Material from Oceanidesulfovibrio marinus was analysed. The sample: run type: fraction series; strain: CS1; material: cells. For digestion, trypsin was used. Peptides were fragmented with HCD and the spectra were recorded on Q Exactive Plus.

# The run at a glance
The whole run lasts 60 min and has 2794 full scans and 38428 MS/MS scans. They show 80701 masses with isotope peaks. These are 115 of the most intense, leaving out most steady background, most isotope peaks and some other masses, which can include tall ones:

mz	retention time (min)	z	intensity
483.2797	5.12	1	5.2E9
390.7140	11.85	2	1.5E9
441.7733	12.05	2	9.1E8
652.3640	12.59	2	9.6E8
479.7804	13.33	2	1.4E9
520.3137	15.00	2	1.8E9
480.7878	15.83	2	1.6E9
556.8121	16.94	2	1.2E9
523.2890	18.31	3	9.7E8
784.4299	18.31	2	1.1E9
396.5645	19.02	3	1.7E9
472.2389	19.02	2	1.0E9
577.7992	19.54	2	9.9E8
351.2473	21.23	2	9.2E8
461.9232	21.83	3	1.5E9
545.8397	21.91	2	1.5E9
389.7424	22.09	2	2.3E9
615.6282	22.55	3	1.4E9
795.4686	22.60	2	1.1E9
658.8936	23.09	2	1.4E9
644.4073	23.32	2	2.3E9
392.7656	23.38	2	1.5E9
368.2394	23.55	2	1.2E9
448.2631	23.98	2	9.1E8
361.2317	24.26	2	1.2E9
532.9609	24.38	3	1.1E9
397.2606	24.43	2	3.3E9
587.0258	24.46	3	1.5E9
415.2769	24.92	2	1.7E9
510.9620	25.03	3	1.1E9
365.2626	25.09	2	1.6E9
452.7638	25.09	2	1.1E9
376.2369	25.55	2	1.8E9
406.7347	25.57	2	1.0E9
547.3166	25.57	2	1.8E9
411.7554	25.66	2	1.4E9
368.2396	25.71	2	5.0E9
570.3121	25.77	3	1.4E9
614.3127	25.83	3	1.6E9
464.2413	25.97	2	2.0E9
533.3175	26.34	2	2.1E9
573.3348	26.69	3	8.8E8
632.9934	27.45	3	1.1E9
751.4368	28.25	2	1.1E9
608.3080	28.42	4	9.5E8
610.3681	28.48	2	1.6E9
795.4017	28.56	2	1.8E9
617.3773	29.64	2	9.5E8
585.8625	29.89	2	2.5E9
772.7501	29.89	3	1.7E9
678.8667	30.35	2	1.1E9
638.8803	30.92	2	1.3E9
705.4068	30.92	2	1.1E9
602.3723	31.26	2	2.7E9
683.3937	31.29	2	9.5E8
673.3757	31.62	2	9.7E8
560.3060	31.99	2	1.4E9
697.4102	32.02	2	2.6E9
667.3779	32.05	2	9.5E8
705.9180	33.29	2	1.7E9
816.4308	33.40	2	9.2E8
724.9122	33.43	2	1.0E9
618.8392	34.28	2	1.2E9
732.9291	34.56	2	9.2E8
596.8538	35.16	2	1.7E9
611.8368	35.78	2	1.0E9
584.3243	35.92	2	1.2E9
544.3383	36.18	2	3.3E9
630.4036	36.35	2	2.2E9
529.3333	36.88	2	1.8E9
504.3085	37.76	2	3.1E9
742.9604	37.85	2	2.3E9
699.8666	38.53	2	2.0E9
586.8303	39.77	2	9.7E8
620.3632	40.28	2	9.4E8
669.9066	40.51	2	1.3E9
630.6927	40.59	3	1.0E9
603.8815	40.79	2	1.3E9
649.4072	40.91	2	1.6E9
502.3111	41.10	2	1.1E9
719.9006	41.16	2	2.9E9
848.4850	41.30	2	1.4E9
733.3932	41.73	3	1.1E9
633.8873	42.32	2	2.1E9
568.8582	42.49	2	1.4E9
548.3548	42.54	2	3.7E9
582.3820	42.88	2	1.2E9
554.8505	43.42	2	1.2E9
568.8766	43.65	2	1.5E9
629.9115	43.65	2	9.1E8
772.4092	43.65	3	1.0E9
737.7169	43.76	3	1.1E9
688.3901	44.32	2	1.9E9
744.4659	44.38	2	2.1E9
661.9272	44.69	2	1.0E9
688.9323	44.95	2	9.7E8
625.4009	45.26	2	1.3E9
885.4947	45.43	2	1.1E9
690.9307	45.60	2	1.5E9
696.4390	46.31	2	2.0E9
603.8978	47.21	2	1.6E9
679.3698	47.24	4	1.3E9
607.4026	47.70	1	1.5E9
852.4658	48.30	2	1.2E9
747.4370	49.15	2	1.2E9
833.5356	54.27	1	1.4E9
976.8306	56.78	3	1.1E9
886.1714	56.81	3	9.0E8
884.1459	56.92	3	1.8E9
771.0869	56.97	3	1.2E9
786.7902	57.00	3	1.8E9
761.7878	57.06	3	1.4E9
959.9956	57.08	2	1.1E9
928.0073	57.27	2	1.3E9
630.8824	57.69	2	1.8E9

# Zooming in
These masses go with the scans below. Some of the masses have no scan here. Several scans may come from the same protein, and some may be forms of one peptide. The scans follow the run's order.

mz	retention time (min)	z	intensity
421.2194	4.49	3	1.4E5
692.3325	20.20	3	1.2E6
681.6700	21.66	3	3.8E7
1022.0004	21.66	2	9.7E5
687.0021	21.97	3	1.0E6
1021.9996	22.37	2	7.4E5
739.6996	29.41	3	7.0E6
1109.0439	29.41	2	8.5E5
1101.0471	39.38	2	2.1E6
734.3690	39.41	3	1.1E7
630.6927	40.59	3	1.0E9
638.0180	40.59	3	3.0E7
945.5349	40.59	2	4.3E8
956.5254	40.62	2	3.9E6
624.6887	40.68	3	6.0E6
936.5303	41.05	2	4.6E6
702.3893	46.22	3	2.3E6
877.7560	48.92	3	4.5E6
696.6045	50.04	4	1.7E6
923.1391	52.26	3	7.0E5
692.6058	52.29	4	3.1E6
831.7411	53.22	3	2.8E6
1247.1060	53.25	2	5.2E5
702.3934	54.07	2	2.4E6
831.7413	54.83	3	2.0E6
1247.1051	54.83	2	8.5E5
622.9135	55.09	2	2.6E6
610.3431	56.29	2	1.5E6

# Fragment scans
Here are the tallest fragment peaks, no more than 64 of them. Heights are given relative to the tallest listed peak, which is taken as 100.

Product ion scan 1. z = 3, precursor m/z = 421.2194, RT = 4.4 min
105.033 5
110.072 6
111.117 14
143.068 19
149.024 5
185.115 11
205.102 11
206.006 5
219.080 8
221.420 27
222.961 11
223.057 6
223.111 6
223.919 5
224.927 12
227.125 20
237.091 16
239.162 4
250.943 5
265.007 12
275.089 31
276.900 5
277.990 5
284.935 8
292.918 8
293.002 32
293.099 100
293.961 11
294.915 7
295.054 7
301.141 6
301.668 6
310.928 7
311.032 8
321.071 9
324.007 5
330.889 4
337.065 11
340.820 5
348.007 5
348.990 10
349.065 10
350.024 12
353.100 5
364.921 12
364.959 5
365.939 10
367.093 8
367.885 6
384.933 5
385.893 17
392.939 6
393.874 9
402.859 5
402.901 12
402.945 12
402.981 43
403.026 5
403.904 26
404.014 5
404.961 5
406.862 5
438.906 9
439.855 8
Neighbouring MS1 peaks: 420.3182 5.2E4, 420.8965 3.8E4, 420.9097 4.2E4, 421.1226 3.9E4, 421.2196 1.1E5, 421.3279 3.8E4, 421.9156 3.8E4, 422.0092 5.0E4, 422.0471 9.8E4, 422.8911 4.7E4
Ions assigned: no assignments
Peptide call: unidentified

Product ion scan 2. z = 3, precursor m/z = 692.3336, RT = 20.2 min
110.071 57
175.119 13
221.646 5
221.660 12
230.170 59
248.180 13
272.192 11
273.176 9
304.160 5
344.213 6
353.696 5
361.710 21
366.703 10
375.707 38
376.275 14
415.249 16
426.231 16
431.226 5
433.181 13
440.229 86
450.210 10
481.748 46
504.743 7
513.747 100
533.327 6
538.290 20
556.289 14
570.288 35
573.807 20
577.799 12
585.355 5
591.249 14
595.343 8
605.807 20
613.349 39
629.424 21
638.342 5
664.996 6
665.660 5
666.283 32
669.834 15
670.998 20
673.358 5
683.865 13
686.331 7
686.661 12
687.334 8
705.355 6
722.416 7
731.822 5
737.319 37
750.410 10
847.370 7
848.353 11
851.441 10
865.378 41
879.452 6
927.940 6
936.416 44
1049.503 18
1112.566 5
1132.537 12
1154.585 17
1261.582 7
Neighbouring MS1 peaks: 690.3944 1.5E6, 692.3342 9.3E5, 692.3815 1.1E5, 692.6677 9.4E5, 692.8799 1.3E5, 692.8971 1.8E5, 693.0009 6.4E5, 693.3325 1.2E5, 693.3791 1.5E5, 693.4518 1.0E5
Ions assigned: 110.071 -> immonium H, 175.119 -> y1, 230.170 -> tag ion, 344.213 -> b1, 366.703 -> b5-H2O^2, 375.707 -> b5^2, 415.249 -> b2, 431.226 -> b6-H2O^2, 433.181 -> y3-NH3, 440.229 -> b6^2, 450.210 -> y3, 504.743 -> b7-H2O^2, 513.747 -> b7^2, 570.288 -> b8^2, 585.355 -> a4, 595.343 -> b4-H2O, 605.807 -> b9^2, 613.349 -> b4, 666.283 -> y5, 669.834 -> b10^2, 670.998 -> prec-CH4SO^3, 686.331 -> prec-H2O^3, 686.661 -> prec-NH3^3, 705.355 -> b11^2, 722.416 -> a5, 731.822 -> y12^2, 737.319 -> y6, 750.410 -> b5, 847.370 -> y7-H2O, 848.353 -> y7-NH3, 865.378 -> y7, 879.452 -> b6, 936.416 -> y8, 1049.503 -> y9, 1132.537 -> y10-CH4SO, 1261.582 -> y11-CH4SO
Peptide call: [TMT6plex]-NAPTHEM[Oxidation]LAQASEW[Dioxidation]GR - 0.90

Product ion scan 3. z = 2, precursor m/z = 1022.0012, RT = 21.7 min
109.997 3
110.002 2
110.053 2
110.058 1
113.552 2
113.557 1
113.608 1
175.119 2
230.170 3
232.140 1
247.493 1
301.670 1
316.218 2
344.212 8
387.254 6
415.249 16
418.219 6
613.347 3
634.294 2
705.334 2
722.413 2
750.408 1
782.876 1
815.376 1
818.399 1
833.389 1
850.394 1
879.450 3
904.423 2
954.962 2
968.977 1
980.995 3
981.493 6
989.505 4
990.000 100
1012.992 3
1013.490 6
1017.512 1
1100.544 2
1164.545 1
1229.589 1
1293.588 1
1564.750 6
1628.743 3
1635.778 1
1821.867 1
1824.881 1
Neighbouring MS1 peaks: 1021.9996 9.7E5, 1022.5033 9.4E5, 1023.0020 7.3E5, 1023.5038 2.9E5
Relative to scan 2, the neutral mass is about 31.99 Da lighter. Shared peaks include that scan's b1, b2, b4, b5, b6 and y1. Moved by the same mass: that scan's y3 to 418.219, y5 to 634.294, y6 to 705.334, y7 to 833.389, y8 to 904.423.
Ions assigned: 175.119 -> y1, 230.170 -> tag ion, 232.140 -> y2, 316.218 -> a1, 344.212 -> b1, 387.254 -> a2, 415.249 -> b2, 418.219 -> y3, 613.347 -> b4, 634.294 -> y5, 705.334 -> y6, 722.413 -> a5, 750.408 -> b5, 815.376 -> y7-H2O, 818.399 -> y15-CH4SO^2, 833.389 -> y7, 850.394 -> y15^2, 879.450 -> b6, 904.423 -> y8, 990.000 -> prec-CH4SO^2, 1012.992 -> prec-H2O^2, 1013.490 -> prec-NH3^2, 1017.512 -> y9, 1100.544 -> y10-CH4SO, 1164.545 -> y10, 1229.589 -> y11-CH4SO, 1293.588 -> y11, 1564.750 -> y14-CH4SO, 1628.743 -> y14, 1635.778 -> y15-CH4SO
Peptide call: [TMT6plex]-NAPTHEM[Oxidation]LAQASEWGR - 0.99

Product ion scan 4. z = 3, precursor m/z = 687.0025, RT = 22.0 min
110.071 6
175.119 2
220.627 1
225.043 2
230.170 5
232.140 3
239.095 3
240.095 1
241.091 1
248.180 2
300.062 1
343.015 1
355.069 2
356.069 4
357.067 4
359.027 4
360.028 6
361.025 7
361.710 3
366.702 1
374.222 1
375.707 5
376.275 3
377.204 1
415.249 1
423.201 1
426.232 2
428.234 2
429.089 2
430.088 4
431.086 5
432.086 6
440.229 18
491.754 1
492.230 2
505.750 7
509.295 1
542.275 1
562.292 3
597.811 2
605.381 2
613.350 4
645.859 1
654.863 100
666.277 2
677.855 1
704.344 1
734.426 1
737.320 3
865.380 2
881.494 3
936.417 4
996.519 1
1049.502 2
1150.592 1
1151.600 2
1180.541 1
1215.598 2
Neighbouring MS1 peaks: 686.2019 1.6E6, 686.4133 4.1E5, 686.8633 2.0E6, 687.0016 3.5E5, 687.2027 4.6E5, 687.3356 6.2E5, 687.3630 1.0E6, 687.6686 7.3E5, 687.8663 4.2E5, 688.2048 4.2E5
Relative to scan 2, this peptide measures about 15.99 Da lighter. The peaks in common include scan 2's b5^2, b6^2, y1, y5, y6, y7, y8 and y9. Moved by the same mass, divided by the ion's charge: scan 2's b7^2 to 505.750, b8^2 to 562.292, b9^2 to 597.811.
Ions assigned: 110.071 -> immonium H, 175.119 -> y1, 230.170 -> tag ion, 232.140 -> y2, 366.702 -> b5-H2O^2, 375.707 -> b5^2, 415.249 -> b2, 440.229 -> b6^2, 505.750 -> b7^2, 562.292 -> b8^2, 597.811 -> b9^2, 613.350 -> b4, 666.277 -> y5, 737.320 -> y6, 865.380 -> y7, 936.417 -> y8, 1049.502 -> y9, 1180.541 -> y10
Peptide call: [TMT6plex]-NAPTHEMLAQASEW[Dioxidation]GR - 0.85

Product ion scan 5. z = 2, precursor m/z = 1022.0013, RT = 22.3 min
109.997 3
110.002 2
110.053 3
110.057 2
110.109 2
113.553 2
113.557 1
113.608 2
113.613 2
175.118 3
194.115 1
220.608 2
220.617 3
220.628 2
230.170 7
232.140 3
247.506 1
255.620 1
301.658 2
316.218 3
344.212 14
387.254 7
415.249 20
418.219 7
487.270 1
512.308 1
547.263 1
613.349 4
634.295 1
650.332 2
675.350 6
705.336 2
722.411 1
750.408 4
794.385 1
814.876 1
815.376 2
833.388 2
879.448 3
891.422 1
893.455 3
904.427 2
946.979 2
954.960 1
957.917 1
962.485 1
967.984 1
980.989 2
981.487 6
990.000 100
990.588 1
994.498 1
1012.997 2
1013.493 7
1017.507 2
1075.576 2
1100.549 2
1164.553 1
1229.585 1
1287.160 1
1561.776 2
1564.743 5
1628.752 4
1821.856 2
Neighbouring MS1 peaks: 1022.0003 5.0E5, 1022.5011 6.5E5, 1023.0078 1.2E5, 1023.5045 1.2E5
Same precursor as scan 3. Shared peaks include that scan's y3, y5, y6, y7, y8, y9, y10 and y14.
Ions assigned: 175.118 -> y1, 230.170 -> tag ion, 232.140 -> y2, 316.218 -> a1, 344.212 -> b1, 387.254 -> a2, 415.249 -> b2, 418.219 -> y3, 512.308 -> b3, 547.263 -> y4, 613.349 -> b4, 634.295 -> y5, 705.336 -> y6, 722.411 -> a5, 750.408 -> b5, 814.876 -> y14^2, 815.376 -> y7-H2O, 833.388 -> y7, 879.448 -> b6, 904.427 -> y8, 962.485 -> b7-CH4SO, 990.000 -> prec-CH4SO^2, 1012.997 -> prec-H2O^2, 1013.493 -> prec-NH3^2, 1017.507 -> y9, 1075.576 -> b8-CH4SO, 1100.549 -> y10-CH4SO, 1164.553 -> y10, 1229.585 -> y11-CH4SO, 1561.776 -> b13-CH4SO, 1564.743 -> y14-CH4SO, 1628.752 -> y14
Peptide call: [TMT6plex]-NAPTHEM[Oxidation]LAQASEWGR - 0.99

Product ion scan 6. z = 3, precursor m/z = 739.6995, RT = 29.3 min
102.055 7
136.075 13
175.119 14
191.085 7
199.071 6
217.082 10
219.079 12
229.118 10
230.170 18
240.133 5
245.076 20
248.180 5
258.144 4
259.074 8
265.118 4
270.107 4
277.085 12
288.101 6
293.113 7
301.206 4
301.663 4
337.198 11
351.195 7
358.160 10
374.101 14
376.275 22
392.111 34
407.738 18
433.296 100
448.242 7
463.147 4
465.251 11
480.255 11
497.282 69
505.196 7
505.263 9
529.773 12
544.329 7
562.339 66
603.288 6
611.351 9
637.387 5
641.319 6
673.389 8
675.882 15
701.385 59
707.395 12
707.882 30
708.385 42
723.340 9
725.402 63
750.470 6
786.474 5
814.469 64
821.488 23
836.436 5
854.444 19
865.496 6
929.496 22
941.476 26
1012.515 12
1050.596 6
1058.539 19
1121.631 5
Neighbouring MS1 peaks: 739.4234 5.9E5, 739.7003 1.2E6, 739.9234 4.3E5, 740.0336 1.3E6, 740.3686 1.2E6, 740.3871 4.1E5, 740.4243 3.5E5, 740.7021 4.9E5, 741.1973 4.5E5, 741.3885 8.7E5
Ions assigned: 102.055 -> immonium E, 136.075 -> immonium Y, 191.085 -> internal-M[Oxidation]A-CO, 199.071 -> internal-SE-H2O, 217.082 -> internal-SE, 219.079 -> internal-M[Oxidation]A, 229.118 -> internal-ID, 230.170 -> tag ion, 245.076 -> internal-DE, 259.074 -> internal-EM[Oxidation]-H2O, 265.118 -> internal-EY-CO, 277.085 -> internal-EM[Oxidation], 293.113 -> internal-EY, 301.206 -> b1, 358.160 -> internal-IDE, 374.101 -> internal-DEM[Oxidation]-H2O, 376.275 -> y1, 392.111 -> internal-DEM[Oxidation], 433.296 -> y2, 448.242 -> b2, 463.147 -> internal-DEM[Oxidation]A, 505.196 -> internal-IDEM[Oxidation], 505.263 -> b3, 544.329 -> y3-H2O, 562.339 -> y3, 637.387 -> b5-CH4SO, 673.389 -> a5, 701.385 -> b5, 707.395 -> y4-H2O, 725.402 -> y4, 750.470 -> b6-CH4SO, 786.474 -> a6, 814.469 -> b6, 836.436 -> y5-H2O, 854.444 -> y5, 865.496 -> b7-CH4SO, 929.496 -> b7, 941.476 -> y6, 1012.515 -> y7, 1058.539 -> b8
Peptide call: [TMT6plex]-AM[Oxidation]GPVIDEM[Oxidation]ASEYEGK[TMT6plex] - 0.99

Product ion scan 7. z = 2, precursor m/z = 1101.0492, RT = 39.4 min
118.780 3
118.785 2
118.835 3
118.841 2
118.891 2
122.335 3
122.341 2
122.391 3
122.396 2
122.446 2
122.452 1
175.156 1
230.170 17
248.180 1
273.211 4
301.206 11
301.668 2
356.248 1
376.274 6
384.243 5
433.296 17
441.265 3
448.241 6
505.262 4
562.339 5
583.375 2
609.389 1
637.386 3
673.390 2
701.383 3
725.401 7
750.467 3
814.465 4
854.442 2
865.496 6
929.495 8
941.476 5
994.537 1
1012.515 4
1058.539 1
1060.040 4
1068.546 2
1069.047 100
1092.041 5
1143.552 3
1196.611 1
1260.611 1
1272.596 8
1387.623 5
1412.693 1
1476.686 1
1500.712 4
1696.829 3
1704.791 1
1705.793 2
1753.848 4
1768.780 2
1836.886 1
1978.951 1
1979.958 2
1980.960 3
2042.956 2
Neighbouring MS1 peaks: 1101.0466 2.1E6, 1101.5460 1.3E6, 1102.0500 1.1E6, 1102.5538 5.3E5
Relative to scan 6, the neutral mass is about 15.99 Da lighter. Shared peaks include scan 6's b8, y1, y2, y3, y4, y5, y6 and y7.
Ions assigned: 230.170 -> tag ion, 273.211 -> a1, 301.206 -> b1, 376.274 -> y1, 384.243 -> b2-CH4SO, 433.296 -> y2, 441.265 -> b3-CH4SO, 448.241 -> b2, 505.262 -> b3, 562.339 -> y3, 637.386 -> b5-CH4SO, 673.390 -> a5, 701.383 -> b5, 725.401 -> y4, 750.467 -> b6-CH4SO, 814.465 -> b6, 854.442 -> y5, 865.496 -> b7-CH4SO, 929.495 -> b7, 941.476 -> y6, 994.537 -> b8-CH4SO, 1012.515 -> y7, 1058.539 -> b8, 1069.047 -> prec-CH4SO^2, 1092.041 -> prec-H2O^2, 1143.552 -> y8, 1196.611 -> b10-CH4SO, 1260.611 -> b10, 1272.596 -> y9, 1387.623 -> y10, 1412.693 -> b12-CH4SO, 1476.686 -> b12, 1500.712 -> y11, 1696.829 -> y13, 1704.791 -> b14-CH4SO, 1705.793 -> b14-CH4SO 13C, 1753.848 -> y14, 1768.780 -> b14, 1836.886 -> y15-CH4SO
Peptide call: [TMT6plex]-AM[Oxidation]GPVIDEMASEYEGK[TMT6plex] - 0.99

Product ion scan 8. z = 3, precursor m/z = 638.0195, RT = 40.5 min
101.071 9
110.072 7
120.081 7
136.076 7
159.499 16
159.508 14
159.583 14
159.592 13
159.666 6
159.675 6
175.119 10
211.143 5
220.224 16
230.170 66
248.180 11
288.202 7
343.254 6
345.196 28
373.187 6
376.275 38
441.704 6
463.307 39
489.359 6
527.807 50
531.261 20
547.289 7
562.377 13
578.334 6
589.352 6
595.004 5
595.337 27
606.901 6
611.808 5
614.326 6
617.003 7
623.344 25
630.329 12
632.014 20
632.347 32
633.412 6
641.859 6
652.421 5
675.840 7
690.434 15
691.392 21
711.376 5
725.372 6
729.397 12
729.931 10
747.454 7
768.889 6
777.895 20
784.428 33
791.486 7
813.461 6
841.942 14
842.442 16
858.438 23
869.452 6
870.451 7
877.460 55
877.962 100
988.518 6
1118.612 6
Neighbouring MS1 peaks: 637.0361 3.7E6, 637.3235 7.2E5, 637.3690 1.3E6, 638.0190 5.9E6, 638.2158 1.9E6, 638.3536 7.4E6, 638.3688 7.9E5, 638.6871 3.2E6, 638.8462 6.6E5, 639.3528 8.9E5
Ions assigned: no assignments
Peptide call: unassigned

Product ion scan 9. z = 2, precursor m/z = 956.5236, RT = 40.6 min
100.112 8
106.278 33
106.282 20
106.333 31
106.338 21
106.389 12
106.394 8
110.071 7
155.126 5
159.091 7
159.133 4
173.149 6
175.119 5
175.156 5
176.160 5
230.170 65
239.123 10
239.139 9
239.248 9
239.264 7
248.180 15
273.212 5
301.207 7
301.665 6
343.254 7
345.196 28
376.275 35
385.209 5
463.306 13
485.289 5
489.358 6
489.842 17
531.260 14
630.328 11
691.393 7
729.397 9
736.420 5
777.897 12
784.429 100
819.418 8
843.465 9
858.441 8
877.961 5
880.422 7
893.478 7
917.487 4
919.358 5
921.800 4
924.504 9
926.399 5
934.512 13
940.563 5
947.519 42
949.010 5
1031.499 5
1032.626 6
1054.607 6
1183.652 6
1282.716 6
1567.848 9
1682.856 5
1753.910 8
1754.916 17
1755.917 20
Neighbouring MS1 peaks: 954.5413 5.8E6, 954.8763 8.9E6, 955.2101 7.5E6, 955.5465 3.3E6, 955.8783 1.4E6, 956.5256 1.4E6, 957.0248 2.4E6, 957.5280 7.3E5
Ions assigned: 230.170 -> tag ion, 345.196 -> b1, 376.275 -> y1, 385.209 -> internal-GEVV, 463.306 -> y2, 531.260 -> b3, 630.328 -> b4, 691.393 -> y11^2, 729.397 -> b5, 784.429 -> y13^2, 880.422 -> b6, 947.519 -> prec-H2O^2, 1032.626 -> y8, 1183.652 -> y9, 1282.716 -> y10, 1567.848 -> y13
Peptide call: [TMT6plex]-DGEVVEQITGAVSK[TMT6plex], carrying a sodium ion in place of a proton (+21.982 Da) at an undetermined site - 0.90

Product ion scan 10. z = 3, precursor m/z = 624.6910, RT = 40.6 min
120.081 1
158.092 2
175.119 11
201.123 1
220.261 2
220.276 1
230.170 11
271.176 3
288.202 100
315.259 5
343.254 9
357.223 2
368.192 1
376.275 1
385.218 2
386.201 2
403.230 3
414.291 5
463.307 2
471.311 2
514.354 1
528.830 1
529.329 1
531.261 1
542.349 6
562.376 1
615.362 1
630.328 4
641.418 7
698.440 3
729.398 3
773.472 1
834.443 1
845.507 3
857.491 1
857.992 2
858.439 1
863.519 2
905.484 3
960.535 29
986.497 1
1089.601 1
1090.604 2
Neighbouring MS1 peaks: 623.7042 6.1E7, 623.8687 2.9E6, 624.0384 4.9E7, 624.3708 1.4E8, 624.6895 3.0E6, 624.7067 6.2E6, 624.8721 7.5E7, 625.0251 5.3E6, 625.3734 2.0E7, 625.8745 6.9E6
Ions assigned: 230.170 -> tag ion, 376.275 -> y1, 463.307 -> y2, 531.261 -> b3, 562.376 -> y3, 630.328 -> b4, 729.398 -> b5, 773.472 -> y6, 858.439 -> b6, 986.497 -> b7
Peptide call: [TMT6plex]-DGEVVEQIT[Dehydrated]GAVSK[TMT6plex] - 0.40

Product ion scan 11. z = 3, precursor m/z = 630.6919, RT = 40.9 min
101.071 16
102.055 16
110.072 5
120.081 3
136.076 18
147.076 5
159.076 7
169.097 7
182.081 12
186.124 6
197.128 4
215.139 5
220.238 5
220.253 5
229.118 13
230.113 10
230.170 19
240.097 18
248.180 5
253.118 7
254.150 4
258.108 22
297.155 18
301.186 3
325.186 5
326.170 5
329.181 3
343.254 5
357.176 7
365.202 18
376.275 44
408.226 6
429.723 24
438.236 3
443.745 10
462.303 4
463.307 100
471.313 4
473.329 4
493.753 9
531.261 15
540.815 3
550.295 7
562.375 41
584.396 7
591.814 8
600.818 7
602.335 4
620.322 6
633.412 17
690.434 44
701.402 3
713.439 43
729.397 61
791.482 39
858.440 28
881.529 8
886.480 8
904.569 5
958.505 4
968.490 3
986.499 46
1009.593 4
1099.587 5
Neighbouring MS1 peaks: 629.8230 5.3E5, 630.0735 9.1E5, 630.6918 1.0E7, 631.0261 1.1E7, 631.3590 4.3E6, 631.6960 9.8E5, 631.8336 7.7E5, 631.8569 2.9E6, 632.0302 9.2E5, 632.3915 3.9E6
Compared with scan 9, the neutral mass is about 21.98 Da lighter. Recurring here: that scan's b3, b5, y1 and y2. Shifted by that mass: that scan's b6 to 858.440.
Ions assigned: 101.071 -> immonium Q, 102.055 -> immonium E, 159.076 -> internal-TG, 197.128 -> internal-IT-H2O, 215.139 -> internal-IT, 229.118 -> internal-EV, 230.113 -> internal-TGA, 230.170 -> tag ion, 240.097 -> internal-EQ-H2O, 258.108 -> internal-EQ, 329.181 -> internal-TGAV, 357.176 -> internal-VEQ, 376.275 -> y1, 463.307 -> y2, 531.261 -> b3, 562.375 -> y3, 633.412 -> y4, 690.434 -> y5, 701.402 -> a5, 729.397 -> b5, 791.482 -> y6, 858.440 -> b6, 904.569 -> y7, 958.505 -> a7, 968.490 -> b7-H2O, 986.499 -> b7, 1099.587 -> b8
Peptide call: [TMT6plex]-DGEVVEQITGAVSK[TMT6plex] - 0.99

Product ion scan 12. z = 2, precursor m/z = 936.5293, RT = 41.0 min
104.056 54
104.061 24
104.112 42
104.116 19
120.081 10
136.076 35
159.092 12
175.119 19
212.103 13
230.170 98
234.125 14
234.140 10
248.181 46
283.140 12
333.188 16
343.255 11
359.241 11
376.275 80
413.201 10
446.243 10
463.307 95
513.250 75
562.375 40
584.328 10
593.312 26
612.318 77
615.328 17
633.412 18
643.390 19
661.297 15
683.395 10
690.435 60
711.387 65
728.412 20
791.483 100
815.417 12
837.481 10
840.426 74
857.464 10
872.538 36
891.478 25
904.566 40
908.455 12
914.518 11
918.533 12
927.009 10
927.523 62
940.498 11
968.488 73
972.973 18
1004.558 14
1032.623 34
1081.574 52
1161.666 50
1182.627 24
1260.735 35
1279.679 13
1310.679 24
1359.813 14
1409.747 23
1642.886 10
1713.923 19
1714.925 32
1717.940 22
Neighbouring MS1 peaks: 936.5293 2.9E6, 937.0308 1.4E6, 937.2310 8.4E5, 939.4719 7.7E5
Against scan 11, this peptide measures about 18.01 Da lighter. Shared peaks include scan 11's y1, y2, y3, y4, y5, y6 and y7. Moved by the same mass: that scan's b3 to 513.250, b5 to 711.387, b6 to 840.426, b7 to 968.488, b8 to 1081.574.
Ions assigned: 230.170 -> tag ion, 376.275 -> y1, 463.307 -> y2, 513.250 -> b3, 562.375 -> y3, 584.328 -> a4, 612.318 -> b4, 633.412 -> y4, 683.395 -> a5, 690.435 -> y5, 711.387 -> b5, 791.483 -> y6, 840.426 -> b6, 904.566 -> y7, 927.523 -> prec-H2O^2, 940.498 -> a7, 968.488 -> b7, 1032.623 -> y8, 1081.574 -> b8, 1161.666 -> y9, 1182.627 -> b9, 1260.735 -> y10, 1310.679 -> b11, 1359.813 -> y11, 1409.747 -> b12
Peptide call: [TMT6plex]-D[Dehydrated]GEVVEQITGAVSK[TMT6plex] - 0.55; or [TMT6plex]-DGE[Dehydrated]VVEQITGAVSK[TMT6plex] - 0.35
These differ only in where the modification sits.

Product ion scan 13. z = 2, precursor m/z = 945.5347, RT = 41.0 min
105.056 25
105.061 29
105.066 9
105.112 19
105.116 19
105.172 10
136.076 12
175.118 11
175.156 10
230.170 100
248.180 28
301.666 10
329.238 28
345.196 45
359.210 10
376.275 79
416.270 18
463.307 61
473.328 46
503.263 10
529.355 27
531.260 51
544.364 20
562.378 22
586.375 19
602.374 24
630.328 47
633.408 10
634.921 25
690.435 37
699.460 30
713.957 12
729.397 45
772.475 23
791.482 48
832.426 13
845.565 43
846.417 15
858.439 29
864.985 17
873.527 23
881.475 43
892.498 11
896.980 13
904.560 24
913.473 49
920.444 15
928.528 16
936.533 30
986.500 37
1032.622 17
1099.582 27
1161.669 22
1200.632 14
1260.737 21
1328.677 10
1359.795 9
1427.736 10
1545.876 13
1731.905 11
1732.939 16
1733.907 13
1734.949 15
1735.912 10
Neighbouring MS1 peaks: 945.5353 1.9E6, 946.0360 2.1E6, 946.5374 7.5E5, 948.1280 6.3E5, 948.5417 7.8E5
Same neutral mass as scan 11, at another charge and at about the same time. The peaks in common include scan 11's b8, y1, y2, y3, y4, y5, y6 and y7.
Ions assigned: 230.170 -> tag ion, 345.196 -> b1, 376.275 -> y1, 463.307 -> y2, 503.263 -> a3, 531.260 -> b3, 544.364 -> y3-H2O, 562.378 -> y3, 630.328 -> b4, 633.408 -> y4, 690.435 -> y5, 729.397 -> b5, 791.482 -> y6, 858.439 -> b6, 904.560 -> y7, 936.533 -> prec-H2O^2, 986.500 -> b7, 1032.622 -> y8, 1099.582 -> b8, 1161.669 -> y9, 1200.632 -> b9, 1260.737 -> y10, 1328.677 -> b11, 1359.795 -> y11, 1545.876 -> y13
Peptide call: [TMT6plex]-DGEVVEQITGAVSK[TMT6plex] - 0.99

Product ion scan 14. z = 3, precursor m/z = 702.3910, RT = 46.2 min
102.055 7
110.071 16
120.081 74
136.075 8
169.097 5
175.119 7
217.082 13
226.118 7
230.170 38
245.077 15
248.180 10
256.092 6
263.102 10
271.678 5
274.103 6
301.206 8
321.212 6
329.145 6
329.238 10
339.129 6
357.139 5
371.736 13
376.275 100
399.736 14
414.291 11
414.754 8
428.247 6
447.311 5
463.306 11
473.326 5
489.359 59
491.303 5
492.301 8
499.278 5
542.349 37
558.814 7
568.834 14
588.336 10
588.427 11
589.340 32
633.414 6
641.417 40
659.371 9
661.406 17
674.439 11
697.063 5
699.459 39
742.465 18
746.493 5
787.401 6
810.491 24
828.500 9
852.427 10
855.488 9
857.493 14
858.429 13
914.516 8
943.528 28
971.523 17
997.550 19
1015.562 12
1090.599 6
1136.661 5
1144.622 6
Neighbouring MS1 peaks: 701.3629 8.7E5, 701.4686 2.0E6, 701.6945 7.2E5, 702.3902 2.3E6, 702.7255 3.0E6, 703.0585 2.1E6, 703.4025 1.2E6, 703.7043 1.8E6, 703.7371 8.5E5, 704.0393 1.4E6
Ions assigned: 102.055 -> immonium E, 120.081 -> immonium F, 217.082 -> internal-TD, 230.170 -> tag ion, 245.077 -> internal-DE, 256.092 -> internal-TDG-H2O, 263.102 -> internal-FD, 274.103 -> internal-TDG, 301.206 -> b1, 376.275 -> y1, 414.291 -> b2, 414.754 -> y5^2, 489.359 -> y2, 542.349 -> b3, 588.427 -> y3, 641.417 -> b4, 699.459 -> y4, 742.465 -> b5, 810.491 -> y5-H2O, 828.500 -> y5, 857.493 -> b6, 914.516 -> b7, 943.528 -> y6, 997.550 -> b8-H2O, 1015.562 -> b8, 1090.599 -> y7, 1144.622 -> b9-H2O
Peptide call: [TMT6plex]-ALQVTDGTFDEE[Dehydrated]VLK[TMT6plex] - 0.80; or [TMT6plex]-ALQVTDGTFDE[Dehydrated]EVLK[TMT6plex] - 0.05
These differ only in where the modification sits.

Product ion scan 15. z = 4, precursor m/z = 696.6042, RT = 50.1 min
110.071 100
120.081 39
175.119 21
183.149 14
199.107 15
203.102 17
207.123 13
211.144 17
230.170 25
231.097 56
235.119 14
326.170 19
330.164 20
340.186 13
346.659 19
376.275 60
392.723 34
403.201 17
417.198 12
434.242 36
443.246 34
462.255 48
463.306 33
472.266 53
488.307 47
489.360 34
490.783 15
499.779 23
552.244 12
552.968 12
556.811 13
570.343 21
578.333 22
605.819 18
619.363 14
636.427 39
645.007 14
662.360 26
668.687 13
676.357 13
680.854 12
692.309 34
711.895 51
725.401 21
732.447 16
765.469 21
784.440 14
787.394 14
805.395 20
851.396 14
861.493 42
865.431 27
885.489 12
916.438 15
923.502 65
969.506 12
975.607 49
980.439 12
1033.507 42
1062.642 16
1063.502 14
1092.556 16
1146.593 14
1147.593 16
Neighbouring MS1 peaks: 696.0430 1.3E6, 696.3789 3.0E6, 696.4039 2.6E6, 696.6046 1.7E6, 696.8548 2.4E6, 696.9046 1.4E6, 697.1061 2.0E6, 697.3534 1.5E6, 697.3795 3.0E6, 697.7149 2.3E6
Ions assigned: 110.071 -> immonium H, 120.081 -> immonium F, 175.119 -> y1, 230.170 -> tag ion, 326.170 -> internal-PDL, 330.164 -> internal-LDT, 417.198 -> y7-H2O^2, 499.779 -> b6^2, 552.244 -> y4, 552.968 -> b12^3, 605.819 -> b8^2, 619.363 -> b3, 645.007 -> b14^3, 662.360 -> b9^2, 668.687 -> b15^3, 711.895 -> b10^2, 732.447 -> b4, 787.394 -> y13^2, 851.396 -> y7, 861.493 -> b5, 916.438 -> y8-CH4SO, 980.439 -> y8, 1063.502 -> y9-CH4SO
Peptide call: [TMT6plex]-FLELEHPDLVPHFEALDTM[Oxidation]ER - 0.99

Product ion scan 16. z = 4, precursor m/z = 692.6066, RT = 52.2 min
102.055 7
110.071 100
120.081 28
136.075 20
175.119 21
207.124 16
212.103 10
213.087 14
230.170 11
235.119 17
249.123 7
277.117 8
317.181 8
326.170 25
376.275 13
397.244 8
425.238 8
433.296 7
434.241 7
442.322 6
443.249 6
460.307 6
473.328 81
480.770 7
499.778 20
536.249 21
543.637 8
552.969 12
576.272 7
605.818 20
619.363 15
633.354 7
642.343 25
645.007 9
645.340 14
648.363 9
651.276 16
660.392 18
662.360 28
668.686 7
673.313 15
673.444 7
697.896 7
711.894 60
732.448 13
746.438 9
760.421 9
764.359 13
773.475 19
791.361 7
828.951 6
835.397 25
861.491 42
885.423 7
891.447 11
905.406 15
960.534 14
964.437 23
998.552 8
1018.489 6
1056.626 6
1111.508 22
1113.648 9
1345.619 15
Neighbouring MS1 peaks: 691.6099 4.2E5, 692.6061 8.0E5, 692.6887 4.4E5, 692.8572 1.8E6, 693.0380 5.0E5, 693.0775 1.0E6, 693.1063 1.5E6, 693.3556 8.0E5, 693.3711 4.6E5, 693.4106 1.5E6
Against scan 15, this peptide measures about 15.99 Da lighter. Recurring here: scan 15's b6^2, b8^2, b9^2, b10^2, b12^3, b14^3, b15^3 and y1. Shifted by that mass: that scan's y4 to 536.249, y7 to 835.397, y8 to 964.437.
Ions assigned: 102.055 -> immonium E, 110.071 -> immonium H, 120.081 -> immonium F, 175.119 -> y1, 207.124 -> internal-HP-CO, 213.087 -> internal-PD, 230.170 -> tag ion, 235.119 -> internal-HP, 249.123 -> internal-FE-CO, 277.117 -> internal-FE, 326.170 -> internal-PDL, 425.238 -> internal-PDLV, 499.778 -> b6^2, 536.249 -> y4, 552.969 -> b12^3, 605.818 -> b8^2, 619.363 -> b3, 645.007 -> b14^3, 645.340 -> b14^3 13C, 651.276 -> y5, 662.360 -> b9^2, 668.686 -> b15^3, 673.313 -> y11^2, 711.894 -> b10^2, 732.448 -> b4, 760.421 -> b11^2, 764.359 -> y6, 828.951 -> b12^2, 835.397 -> y7, 861.491 -> b5, 885.423 -> y15^2, 964.437 -> y8, 998.552 -> b6, 1111.508 -> y9, 1345.619 -> y11
Peptide call: [TMT6plex]-FLELEHPDLVPHFEALDTMER - 0.99

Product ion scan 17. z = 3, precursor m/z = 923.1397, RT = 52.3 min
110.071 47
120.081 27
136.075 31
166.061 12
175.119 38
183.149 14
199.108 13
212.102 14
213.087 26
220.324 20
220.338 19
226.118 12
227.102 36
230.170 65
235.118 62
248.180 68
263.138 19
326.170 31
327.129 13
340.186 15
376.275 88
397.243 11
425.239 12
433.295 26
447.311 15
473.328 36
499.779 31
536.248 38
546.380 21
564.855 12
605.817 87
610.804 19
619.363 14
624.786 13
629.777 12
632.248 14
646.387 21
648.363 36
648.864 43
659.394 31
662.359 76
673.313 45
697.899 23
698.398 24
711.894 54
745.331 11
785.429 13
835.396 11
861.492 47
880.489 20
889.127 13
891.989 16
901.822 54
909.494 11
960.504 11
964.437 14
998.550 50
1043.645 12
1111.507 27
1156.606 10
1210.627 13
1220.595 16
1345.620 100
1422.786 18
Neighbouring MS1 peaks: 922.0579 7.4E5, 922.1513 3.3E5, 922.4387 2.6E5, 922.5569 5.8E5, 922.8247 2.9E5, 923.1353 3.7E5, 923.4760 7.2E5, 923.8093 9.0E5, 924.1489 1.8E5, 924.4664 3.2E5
The same neutral mass as scan 16, in a different charge state and at about the same time. Shared peaks include that scan's b10^2, y1, y4, y7, y8, y9, y11 and y11^2.
Ions assigned: 110.071 -> immonium H, 120.081 -> immonium F, 175.119 -> y1, 213.087 -> internal-PD, 230.170 -> tag ion, 235.118 -> internal-HP, 326.170 -> internal-PDL, 425.239 -> internal-PDLV, 499.779 -> b6^2, 536.248 -> y4, 605.817 -> b8^2, 619.363 -> b3, 624.786 -> y10^2, 662.359 -> b9^2, 673.313 -> y11^2, 711.894 -> b10^2, 835.396 -> y7, 861.492 -> b5, 964.437 -> y8, 998.550 -> b6, 1111.507 -> y9, 1210.627 -> b8, 1345.620 -> y11, 1422.786 -> b10
Peptide call: [TMT6plex]-FLELEHPDLVPHFEALDTMER - 0.99

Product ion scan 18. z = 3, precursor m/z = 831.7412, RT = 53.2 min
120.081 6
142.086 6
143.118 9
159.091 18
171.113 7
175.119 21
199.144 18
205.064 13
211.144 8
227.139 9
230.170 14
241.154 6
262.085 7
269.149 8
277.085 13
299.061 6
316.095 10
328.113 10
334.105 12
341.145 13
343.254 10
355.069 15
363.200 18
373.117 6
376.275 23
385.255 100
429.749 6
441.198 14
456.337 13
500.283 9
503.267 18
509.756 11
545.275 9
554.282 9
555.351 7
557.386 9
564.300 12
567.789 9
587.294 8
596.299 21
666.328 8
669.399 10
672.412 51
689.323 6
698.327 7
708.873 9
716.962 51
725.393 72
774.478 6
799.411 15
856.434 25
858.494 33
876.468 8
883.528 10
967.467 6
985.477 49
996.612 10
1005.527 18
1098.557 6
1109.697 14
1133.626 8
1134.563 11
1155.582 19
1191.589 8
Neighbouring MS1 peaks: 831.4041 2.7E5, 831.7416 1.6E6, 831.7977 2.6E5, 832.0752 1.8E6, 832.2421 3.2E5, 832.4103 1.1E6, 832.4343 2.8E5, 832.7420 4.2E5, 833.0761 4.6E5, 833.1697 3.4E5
Ions assigned: 143.118 -> internal-GI-CO, 159.091 -> immonium W, 171.113 -> internal-GI, 175.119 -> y1, 205.064 -> internal-GM[Oxidation], 211.144 -> internal-PL, 230.170 -> tag ion, 262.085 -> internal-GM[Oxidation]G, 277.085 -> internal-M[Oxidation]E, 316.095 -> internal-M[Oxidation]EG-H2O, 334.105 -> internal-M[Oxidation]EG, 341.145 -> internal-PQD, 343.254 -> b1, 363.200 -> y6^2, 385.255 -> y3, 456.337 -> b2, 500.283 -> y4, 557.386 -> b3, 672.412 -> b4, 725.393 -> y6, 856.434 -> y7, 858.494 -> b5, 967.467 -> y8-H2O, 985.477 -> y8, 1005.527 -> b6, 1098.557 -> y9, 1134.563 -> b7, 1155.582 -> y10, 1191.589 -> b8
Peptide call: [TMT6plex]-ILTDWM[Oxidation]EGM[Oxidation]GIEMPQDPLR - 0.99

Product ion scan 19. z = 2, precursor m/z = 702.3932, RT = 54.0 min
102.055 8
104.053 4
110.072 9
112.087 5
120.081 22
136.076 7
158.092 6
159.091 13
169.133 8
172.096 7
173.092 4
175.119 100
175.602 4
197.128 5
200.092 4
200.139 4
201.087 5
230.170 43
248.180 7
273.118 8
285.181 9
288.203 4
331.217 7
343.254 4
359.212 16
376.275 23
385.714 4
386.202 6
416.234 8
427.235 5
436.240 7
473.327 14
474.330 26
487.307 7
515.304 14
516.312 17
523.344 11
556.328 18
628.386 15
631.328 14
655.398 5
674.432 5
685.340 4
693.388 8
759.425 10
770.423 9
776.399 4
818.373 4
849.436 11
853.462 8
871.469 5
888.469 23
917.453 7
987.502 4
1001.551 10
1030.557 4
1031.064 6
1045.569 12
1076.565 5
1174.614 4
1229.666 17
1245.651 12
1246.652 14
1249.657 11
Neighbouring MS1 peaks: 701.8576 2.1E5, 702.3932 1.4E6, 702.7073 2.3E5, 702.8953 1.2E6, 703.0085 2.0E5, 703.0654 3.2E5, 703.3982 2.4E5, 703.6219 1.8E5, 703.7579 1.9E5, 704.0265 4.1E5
Ions assigned: 102.055 -> immonium E, 104.053 -> immonium M, 112.087 -> immonium R-NH3, 158.092 -> y1-NH3, 175.119 -> y1, 230.170 -> tag ion, 273.118 -> y2-NH3, 331.217 -> a1, 359.212 -> b1, 386.202 -> y3-NH3, 416.234 -> b2, 436.240 -> y7-H2O^2, 487.307 -> a3, 515.304 -> b3, 516.312 -> y4, 628.386 -> b4, 693.388 -> prec-H2O^2, 759.425 -> b5, 776.399 -> y6, 871.469 -> y7-H2O, 888.469 -> b6, 1001.551 -> b7, 1045.569 -> y9, 1229.666 -> b9
Peptide call: [TMT6plex]-EGVLMELLDR - 0.99

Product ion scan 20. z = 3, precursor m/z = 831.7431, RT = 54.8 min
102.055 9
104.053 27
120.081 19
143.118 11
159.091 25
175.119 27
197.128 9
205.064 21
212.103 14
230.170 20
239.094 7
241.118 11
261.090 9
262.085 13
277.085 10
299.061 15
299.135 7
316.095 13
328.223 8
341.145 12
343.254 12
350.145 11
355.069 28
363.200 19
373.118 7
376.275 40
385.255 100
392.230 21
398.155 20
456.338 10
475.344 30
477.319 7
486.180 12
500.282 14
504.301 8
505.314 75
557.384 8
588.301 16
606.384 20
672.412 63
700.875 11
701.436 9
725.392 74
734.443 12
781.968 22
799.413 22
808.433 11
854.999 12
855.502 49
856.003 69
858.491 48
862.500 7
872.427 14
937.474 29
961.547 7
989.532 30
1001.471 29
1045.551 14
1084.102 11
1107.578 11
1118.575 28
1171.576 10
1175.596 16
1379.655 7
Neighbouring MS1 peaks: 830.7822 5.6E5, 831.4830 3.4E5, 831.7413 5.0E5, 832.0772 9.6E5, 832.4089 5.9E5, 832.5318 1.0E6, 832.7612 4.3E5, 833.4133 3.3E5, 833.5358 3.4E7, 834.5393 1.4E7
Same precursor as scan 18, but 2 min later. A modification may sit on another residue here, which would move the fragments between the two sites. Shared peaks include scan 18's b3, b4, b5, y1, y3, y4, y6 and y6^2.
Ions assigned: 102.055 -> immonium E, 104.053 -> immonium M, 159.091 -> immonium W, 175.119 -> y1, 205.064 -> internal-GM[Oxidation], 230.170 -> tag ion, 261.090 -> internal-ME, 262.085 -> internal-GM[Oxidation]G, 277.085 -> internal-EM[Oxidation], 341.145 -> internal-PQD, 343.254 -> b1, 363.200 -> y6^2, 385.255 -> y3, 456.338 -> b2, 500.282 -> y4, 557.384 -> b3, 672.412 -> b4, 725.392 -> y6, 808.433 -> y7-CH4SO, 858.491 -> b5, 872.427 -> y7, 937.474 -> y8-CH4SO, 989.532 -> b6, 1001.471 -> y8, 1107.578 -> y10-CH4SO, 1118.575 -> b7, 1171.576 -> y10, 1175.596 -> b8, 1379.655 -> b10
Peptide call: [TMT6plex]-ILTDWMEGM[Oxidation]GIEM[Oxidation]PQDPLR - 0.99

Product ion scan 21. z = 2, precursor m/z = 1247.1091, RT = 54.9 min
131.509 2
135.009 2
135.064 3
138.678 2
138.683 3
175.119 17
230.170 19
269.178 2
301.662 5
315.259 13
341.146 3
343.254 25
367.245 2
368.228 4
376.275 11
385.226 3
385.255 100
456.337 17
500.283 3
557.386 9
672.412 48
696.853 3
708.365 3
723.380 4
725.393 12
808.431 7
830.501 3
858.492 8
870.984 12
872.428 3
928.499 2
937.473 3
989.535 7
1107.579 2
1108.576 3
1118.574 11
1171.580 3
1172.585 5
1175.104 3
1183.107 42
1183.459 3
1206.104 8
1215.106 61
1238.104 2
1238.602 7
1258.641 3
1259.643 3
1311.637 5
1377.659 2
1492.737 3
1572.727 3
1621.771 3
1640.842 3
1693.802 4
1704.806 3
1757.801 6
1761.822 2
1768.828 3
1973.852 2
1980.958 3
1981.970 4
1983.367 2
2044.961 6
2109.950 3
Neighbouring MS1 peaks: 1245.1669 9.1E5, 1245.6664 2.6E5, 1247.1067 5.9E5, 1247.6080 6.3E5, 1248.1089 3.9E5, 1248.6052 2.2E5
The same neutral mass as scan 18, at another charge, but 2 min later. A modification may sit on another residue here, which would move the fragments between the two sites. Recurring here: scan 18's b2, b3, b4, b5, y1, y3, y4 and y6.
Ions assigned: 175.119 -> y1, 230.170 -> tag ion, 315.259 -> a1, 341.146 -> internal-PQD, 343.254 -> b1, 367.245 -> y3-H2O, 368.228 -> y3-NH3, 385.255 -> y3, 456.337 -> b2, 500.283 -> y4, 557.386 -> b3, 672.412 -> b4, 708.365 -> y6-NH3, 725.393 -> y6, 808.431 -> y7-CH4SO, 830.501 -> a5, 858.492 -> b5, 872.428 -> y7, 937.473 -> y8-CH4SO, 989.535 -> b6, 1107.579 -> y10-CH4SO, 1108.576 -> y10-CH4SO 13C, 1118.574 -> b7, 1171.580 -> y10, 1172.585 -> y10 13C, 1215.106 -> prec-CH4SO^2, 1238.104 -> prec-H2O^2, 1238.602 -> prec-H2O^2 13C, 1311.637 -> y12-CH4SO, 1492.737 -> b11, 1621.771 -> b12, 1704.806 -> b13-CH4SO, 1757.801 -> y15-CH4SO, 1768.828 -> b13, 2044.961 -> b16-CH4SO
Peptide call: [TMT6plex]-ILTDWMEGM[Oxidation]GIEM[Oxidation]PQDPLR - 0.99

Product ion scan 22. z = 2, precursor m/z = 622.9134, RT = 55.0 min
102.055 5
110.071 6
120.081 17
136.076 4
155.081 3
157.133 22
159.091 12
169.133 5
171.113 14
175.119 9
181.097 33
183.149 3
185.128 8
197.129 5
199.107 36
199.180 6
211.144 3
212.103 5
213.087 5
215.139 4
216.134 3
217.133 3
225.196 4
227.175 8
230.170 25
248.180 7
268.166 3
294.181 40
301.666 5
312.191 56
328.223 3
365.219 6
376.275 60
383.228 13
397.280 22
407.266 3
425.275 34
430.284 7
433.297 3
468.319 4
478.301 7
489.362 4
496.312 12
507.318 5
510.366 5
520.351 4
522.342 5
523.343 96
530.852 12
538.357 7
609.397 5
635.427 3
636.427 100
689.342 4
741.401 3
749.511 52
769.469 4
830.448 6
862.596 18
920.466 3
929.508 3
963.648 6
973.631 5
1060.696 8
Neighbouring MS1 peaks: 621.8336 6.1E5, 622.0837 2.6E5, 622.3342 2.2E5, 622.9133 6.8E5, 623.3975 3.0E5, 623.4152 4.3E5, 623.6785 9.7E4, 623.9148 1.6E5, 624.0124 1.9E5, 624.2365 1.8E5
Ions assigned: 120.081 -> immonium F, 157.133 -> a2, 171.113 -> internal-PT-CO, 181.097 -> internal-PT-H2O, 183.149 -> internal-IP-CO, 185.128 -> b2, 197.129 -> internal-TL-H2O, 199.107 -> internal-PT, 199.180 -> internal-LI-CO, 211.144 -> internal-IP, 215.139 -> internal-TL, 227.175 -> internal-LI, 230.170 -> tag ion, 294.181 -> internal-IPT-H2O, 312.191 -> internal-IPT, 328.223 -> internal-TLI, 365.219 -> b4-H2O, 376.275 -> y1, 383.228 -> b4, 425.275 -> internal-IPTL, 468.319 -> a5, 478.301 -> b5-H2O, 496.312 -> b5, 522.342 -> y7-NH3^2, 523.343 -> y2, 530.852 -> y7^2, 538.357 -> internal-PTLIL, 609.397 -> b6, 636.427 -> y3, 749.511 -> y4, 862.596 -> y5, 963.648 -> y6, 1060.696 -> y7
Peptide call: AIPTLILFK[TMT6plex] - 0.99

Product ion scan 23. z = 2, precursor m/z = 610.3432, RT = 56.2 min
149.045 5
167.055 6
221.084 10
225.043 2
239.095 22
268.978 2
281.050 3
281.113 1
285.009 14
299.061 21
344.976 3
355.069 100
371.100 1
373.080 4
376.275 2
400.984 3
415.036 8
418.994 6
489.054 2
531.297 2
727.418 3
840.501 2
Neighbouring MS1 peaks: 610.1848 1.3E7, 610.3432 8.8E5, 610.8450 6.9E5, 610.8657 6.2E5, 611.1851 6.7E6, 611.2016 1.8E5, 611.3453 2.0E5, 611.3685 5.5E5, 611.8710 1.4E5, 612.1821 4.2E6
Ions assigned: 281.113 -> y2, 531.297 -> b3, 727.418 -> b5, 840.501 -> b6
Peptide call: [TMT6plex]-SDVPVLVDF - 0.80

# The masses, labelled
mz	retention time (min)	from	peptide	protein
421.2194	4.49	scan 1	unknown	-
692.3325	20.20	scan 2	[TMT6plex]-NAPTHEM[Oxidation]LAQASEW[Dioxidation]GR	FprA family A-type flavoprotein (A0A6P1ZEH7)
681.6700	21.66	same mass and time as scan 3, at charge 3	[TMT6plex]-NAPTHEM[Oxidation]LAQASEWGR	FprA family A-type flavoprotein (A0A6P1ZEH7)
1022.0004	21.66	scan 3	[TMT6plex]-NAPTHEM[Oxidation]LAQASEWGR	FprA family A-type flavoprotein (A0A6P1ZEH7)
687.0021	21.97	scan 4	[TMT6plex]-NAPTHEMLAQASEW[Dioxidation]GR	FprA family A-type flavoprotein (A0A6P1ZEH7)
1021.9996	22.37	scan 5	[TMT6plex]-NAPTHEM[Oxidation]LAQASEWGR	FprA family A-type flavoprotein (A0A6P1ZEH7)
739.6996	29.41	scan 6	[TMT6plex]-AM[Oxidation]GPVIDEM[Oxidation]ASEYEGK[TMT6plex]	trxA
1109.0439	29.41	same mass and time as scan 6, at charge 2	[TMT6plex]-AM[Oxidation]GPVIDEM[Oxidation]ASEYEGK[TMT6plex]	trxA
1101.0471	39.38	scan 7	[TMT6plex]-AM[Oxidation]GPVIDEMASEYEGK[TMT6plex]	trxA
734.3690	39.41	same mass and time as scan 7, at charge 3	[TMT6plex]-AM[Oxidation]GPVIDEMASEYEGK[TMT6plex]	trxA
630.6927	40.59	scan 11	[TMT6plex]-DGEVVEQITGAVSK[TMT6plex]	trxA
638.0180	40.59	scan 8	unknown	-
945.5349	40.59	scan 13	[TMT6plex]-DGEVVEQITGAVSK[TMT6plex]	trxA
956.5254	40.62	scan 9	[TMT6plex]-DGEVVEQITGAVSK[TMT6plex], carrying a sodium ion in place of a proton (+21.982 Da) at an undetermined site	trxA
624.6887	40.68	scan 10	[TMT6plex]-DGEVVEQIT[Dehydrated]GAVSK[TMT6plex] (only a guess)	trxA, if the peptide is right
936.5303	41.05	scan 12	[TMT6plex]-D[Dehydrated]GEVVEQITGAVSK[TMT6plex] (site uncertain)	trxA
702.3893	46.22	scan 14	[TMT6plex]-ALQVTDGTFDEE[Dehydrated]VLK[TMT6plex] (site uncertain)	trxA
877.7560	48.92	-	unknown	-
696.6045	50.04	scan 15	[TMT6plex]-FLELEHPDLVPHFEALDTM[Oxidation]ER	Uncharacterized protein (A0A6P1ZLB3)
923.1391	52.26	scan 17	[TMT6plex]-FLELEHPDLVPHFEALDTMER	Uncharacterized protein (A0A6P1ZLB3)
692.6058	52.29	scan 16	[TMT6plex]-FLELEHPDLVPHFEALDTMER	Uncharacterized protein (A0A6P1ZLB3)
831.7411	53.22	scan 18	[TMT6plex]-ILTDWM[Oxidation]EGM[Oxidation]GIEMPQDPLR	FprA family A-type flavoprotein (A0A6P1ZEH7)
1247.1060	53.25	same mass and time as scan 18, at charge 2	[TMT6plex]-ILTDWM[Oxidation]EGM[Oxidation]GIEMPQDPLR	FprA family A-type flavoprotein (A0A6P1ZEH7)
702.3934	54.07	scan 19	[TMT6plex]-EGVLMELLDR	Uncharacterized protein (A0A6P1ZLB3)
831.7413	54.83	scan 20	[TMT6plex]-ILTDWMEGM[Oxidation]GIEM[Oxidation]PQDPLR	FprA family A-type flavoprotein (A0A6P1ZEH7)
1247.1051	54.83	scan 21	[TMT6plex]-ILTDWMEGM[Oxidation]GIEM[Oxidation]PQDPLR	FprA family A-type flavoprotein (A0A6P1ZEH7)
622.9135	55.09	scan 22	AIPTLILFK[TMT6plex]	trxA
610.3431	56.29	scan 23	[TMT6plex]-SDVPVLVDF (uncertain)	trxA, if the peptide is right

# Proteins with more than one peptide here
- Scans 2, 3, 4, 5, 18, 20 and 21: 2 peptides of FprA family A-type flavoprotein (DQK91_13865, A0A6P1ZEH7). These scans cover residues 355-373 and 376-391 of its 403 residues.
- Scans 6, 7, 9, 11, 12, 13, 14 and 22: 4 peptides of Thioredoxin (trxA, A0A6P1ZII2). These scans cover residues 2-16, 35-50 and 72-94 of its 106 residues. Scans 10 and 23 may belong here too.
- Scans 15, 16, 17 and 19: 2 peptides of Uncharacterized protein (DQK91_02085, A0A6P1ZLB3). These scans cover residues 259-268 and 388-408 of its 578 residues.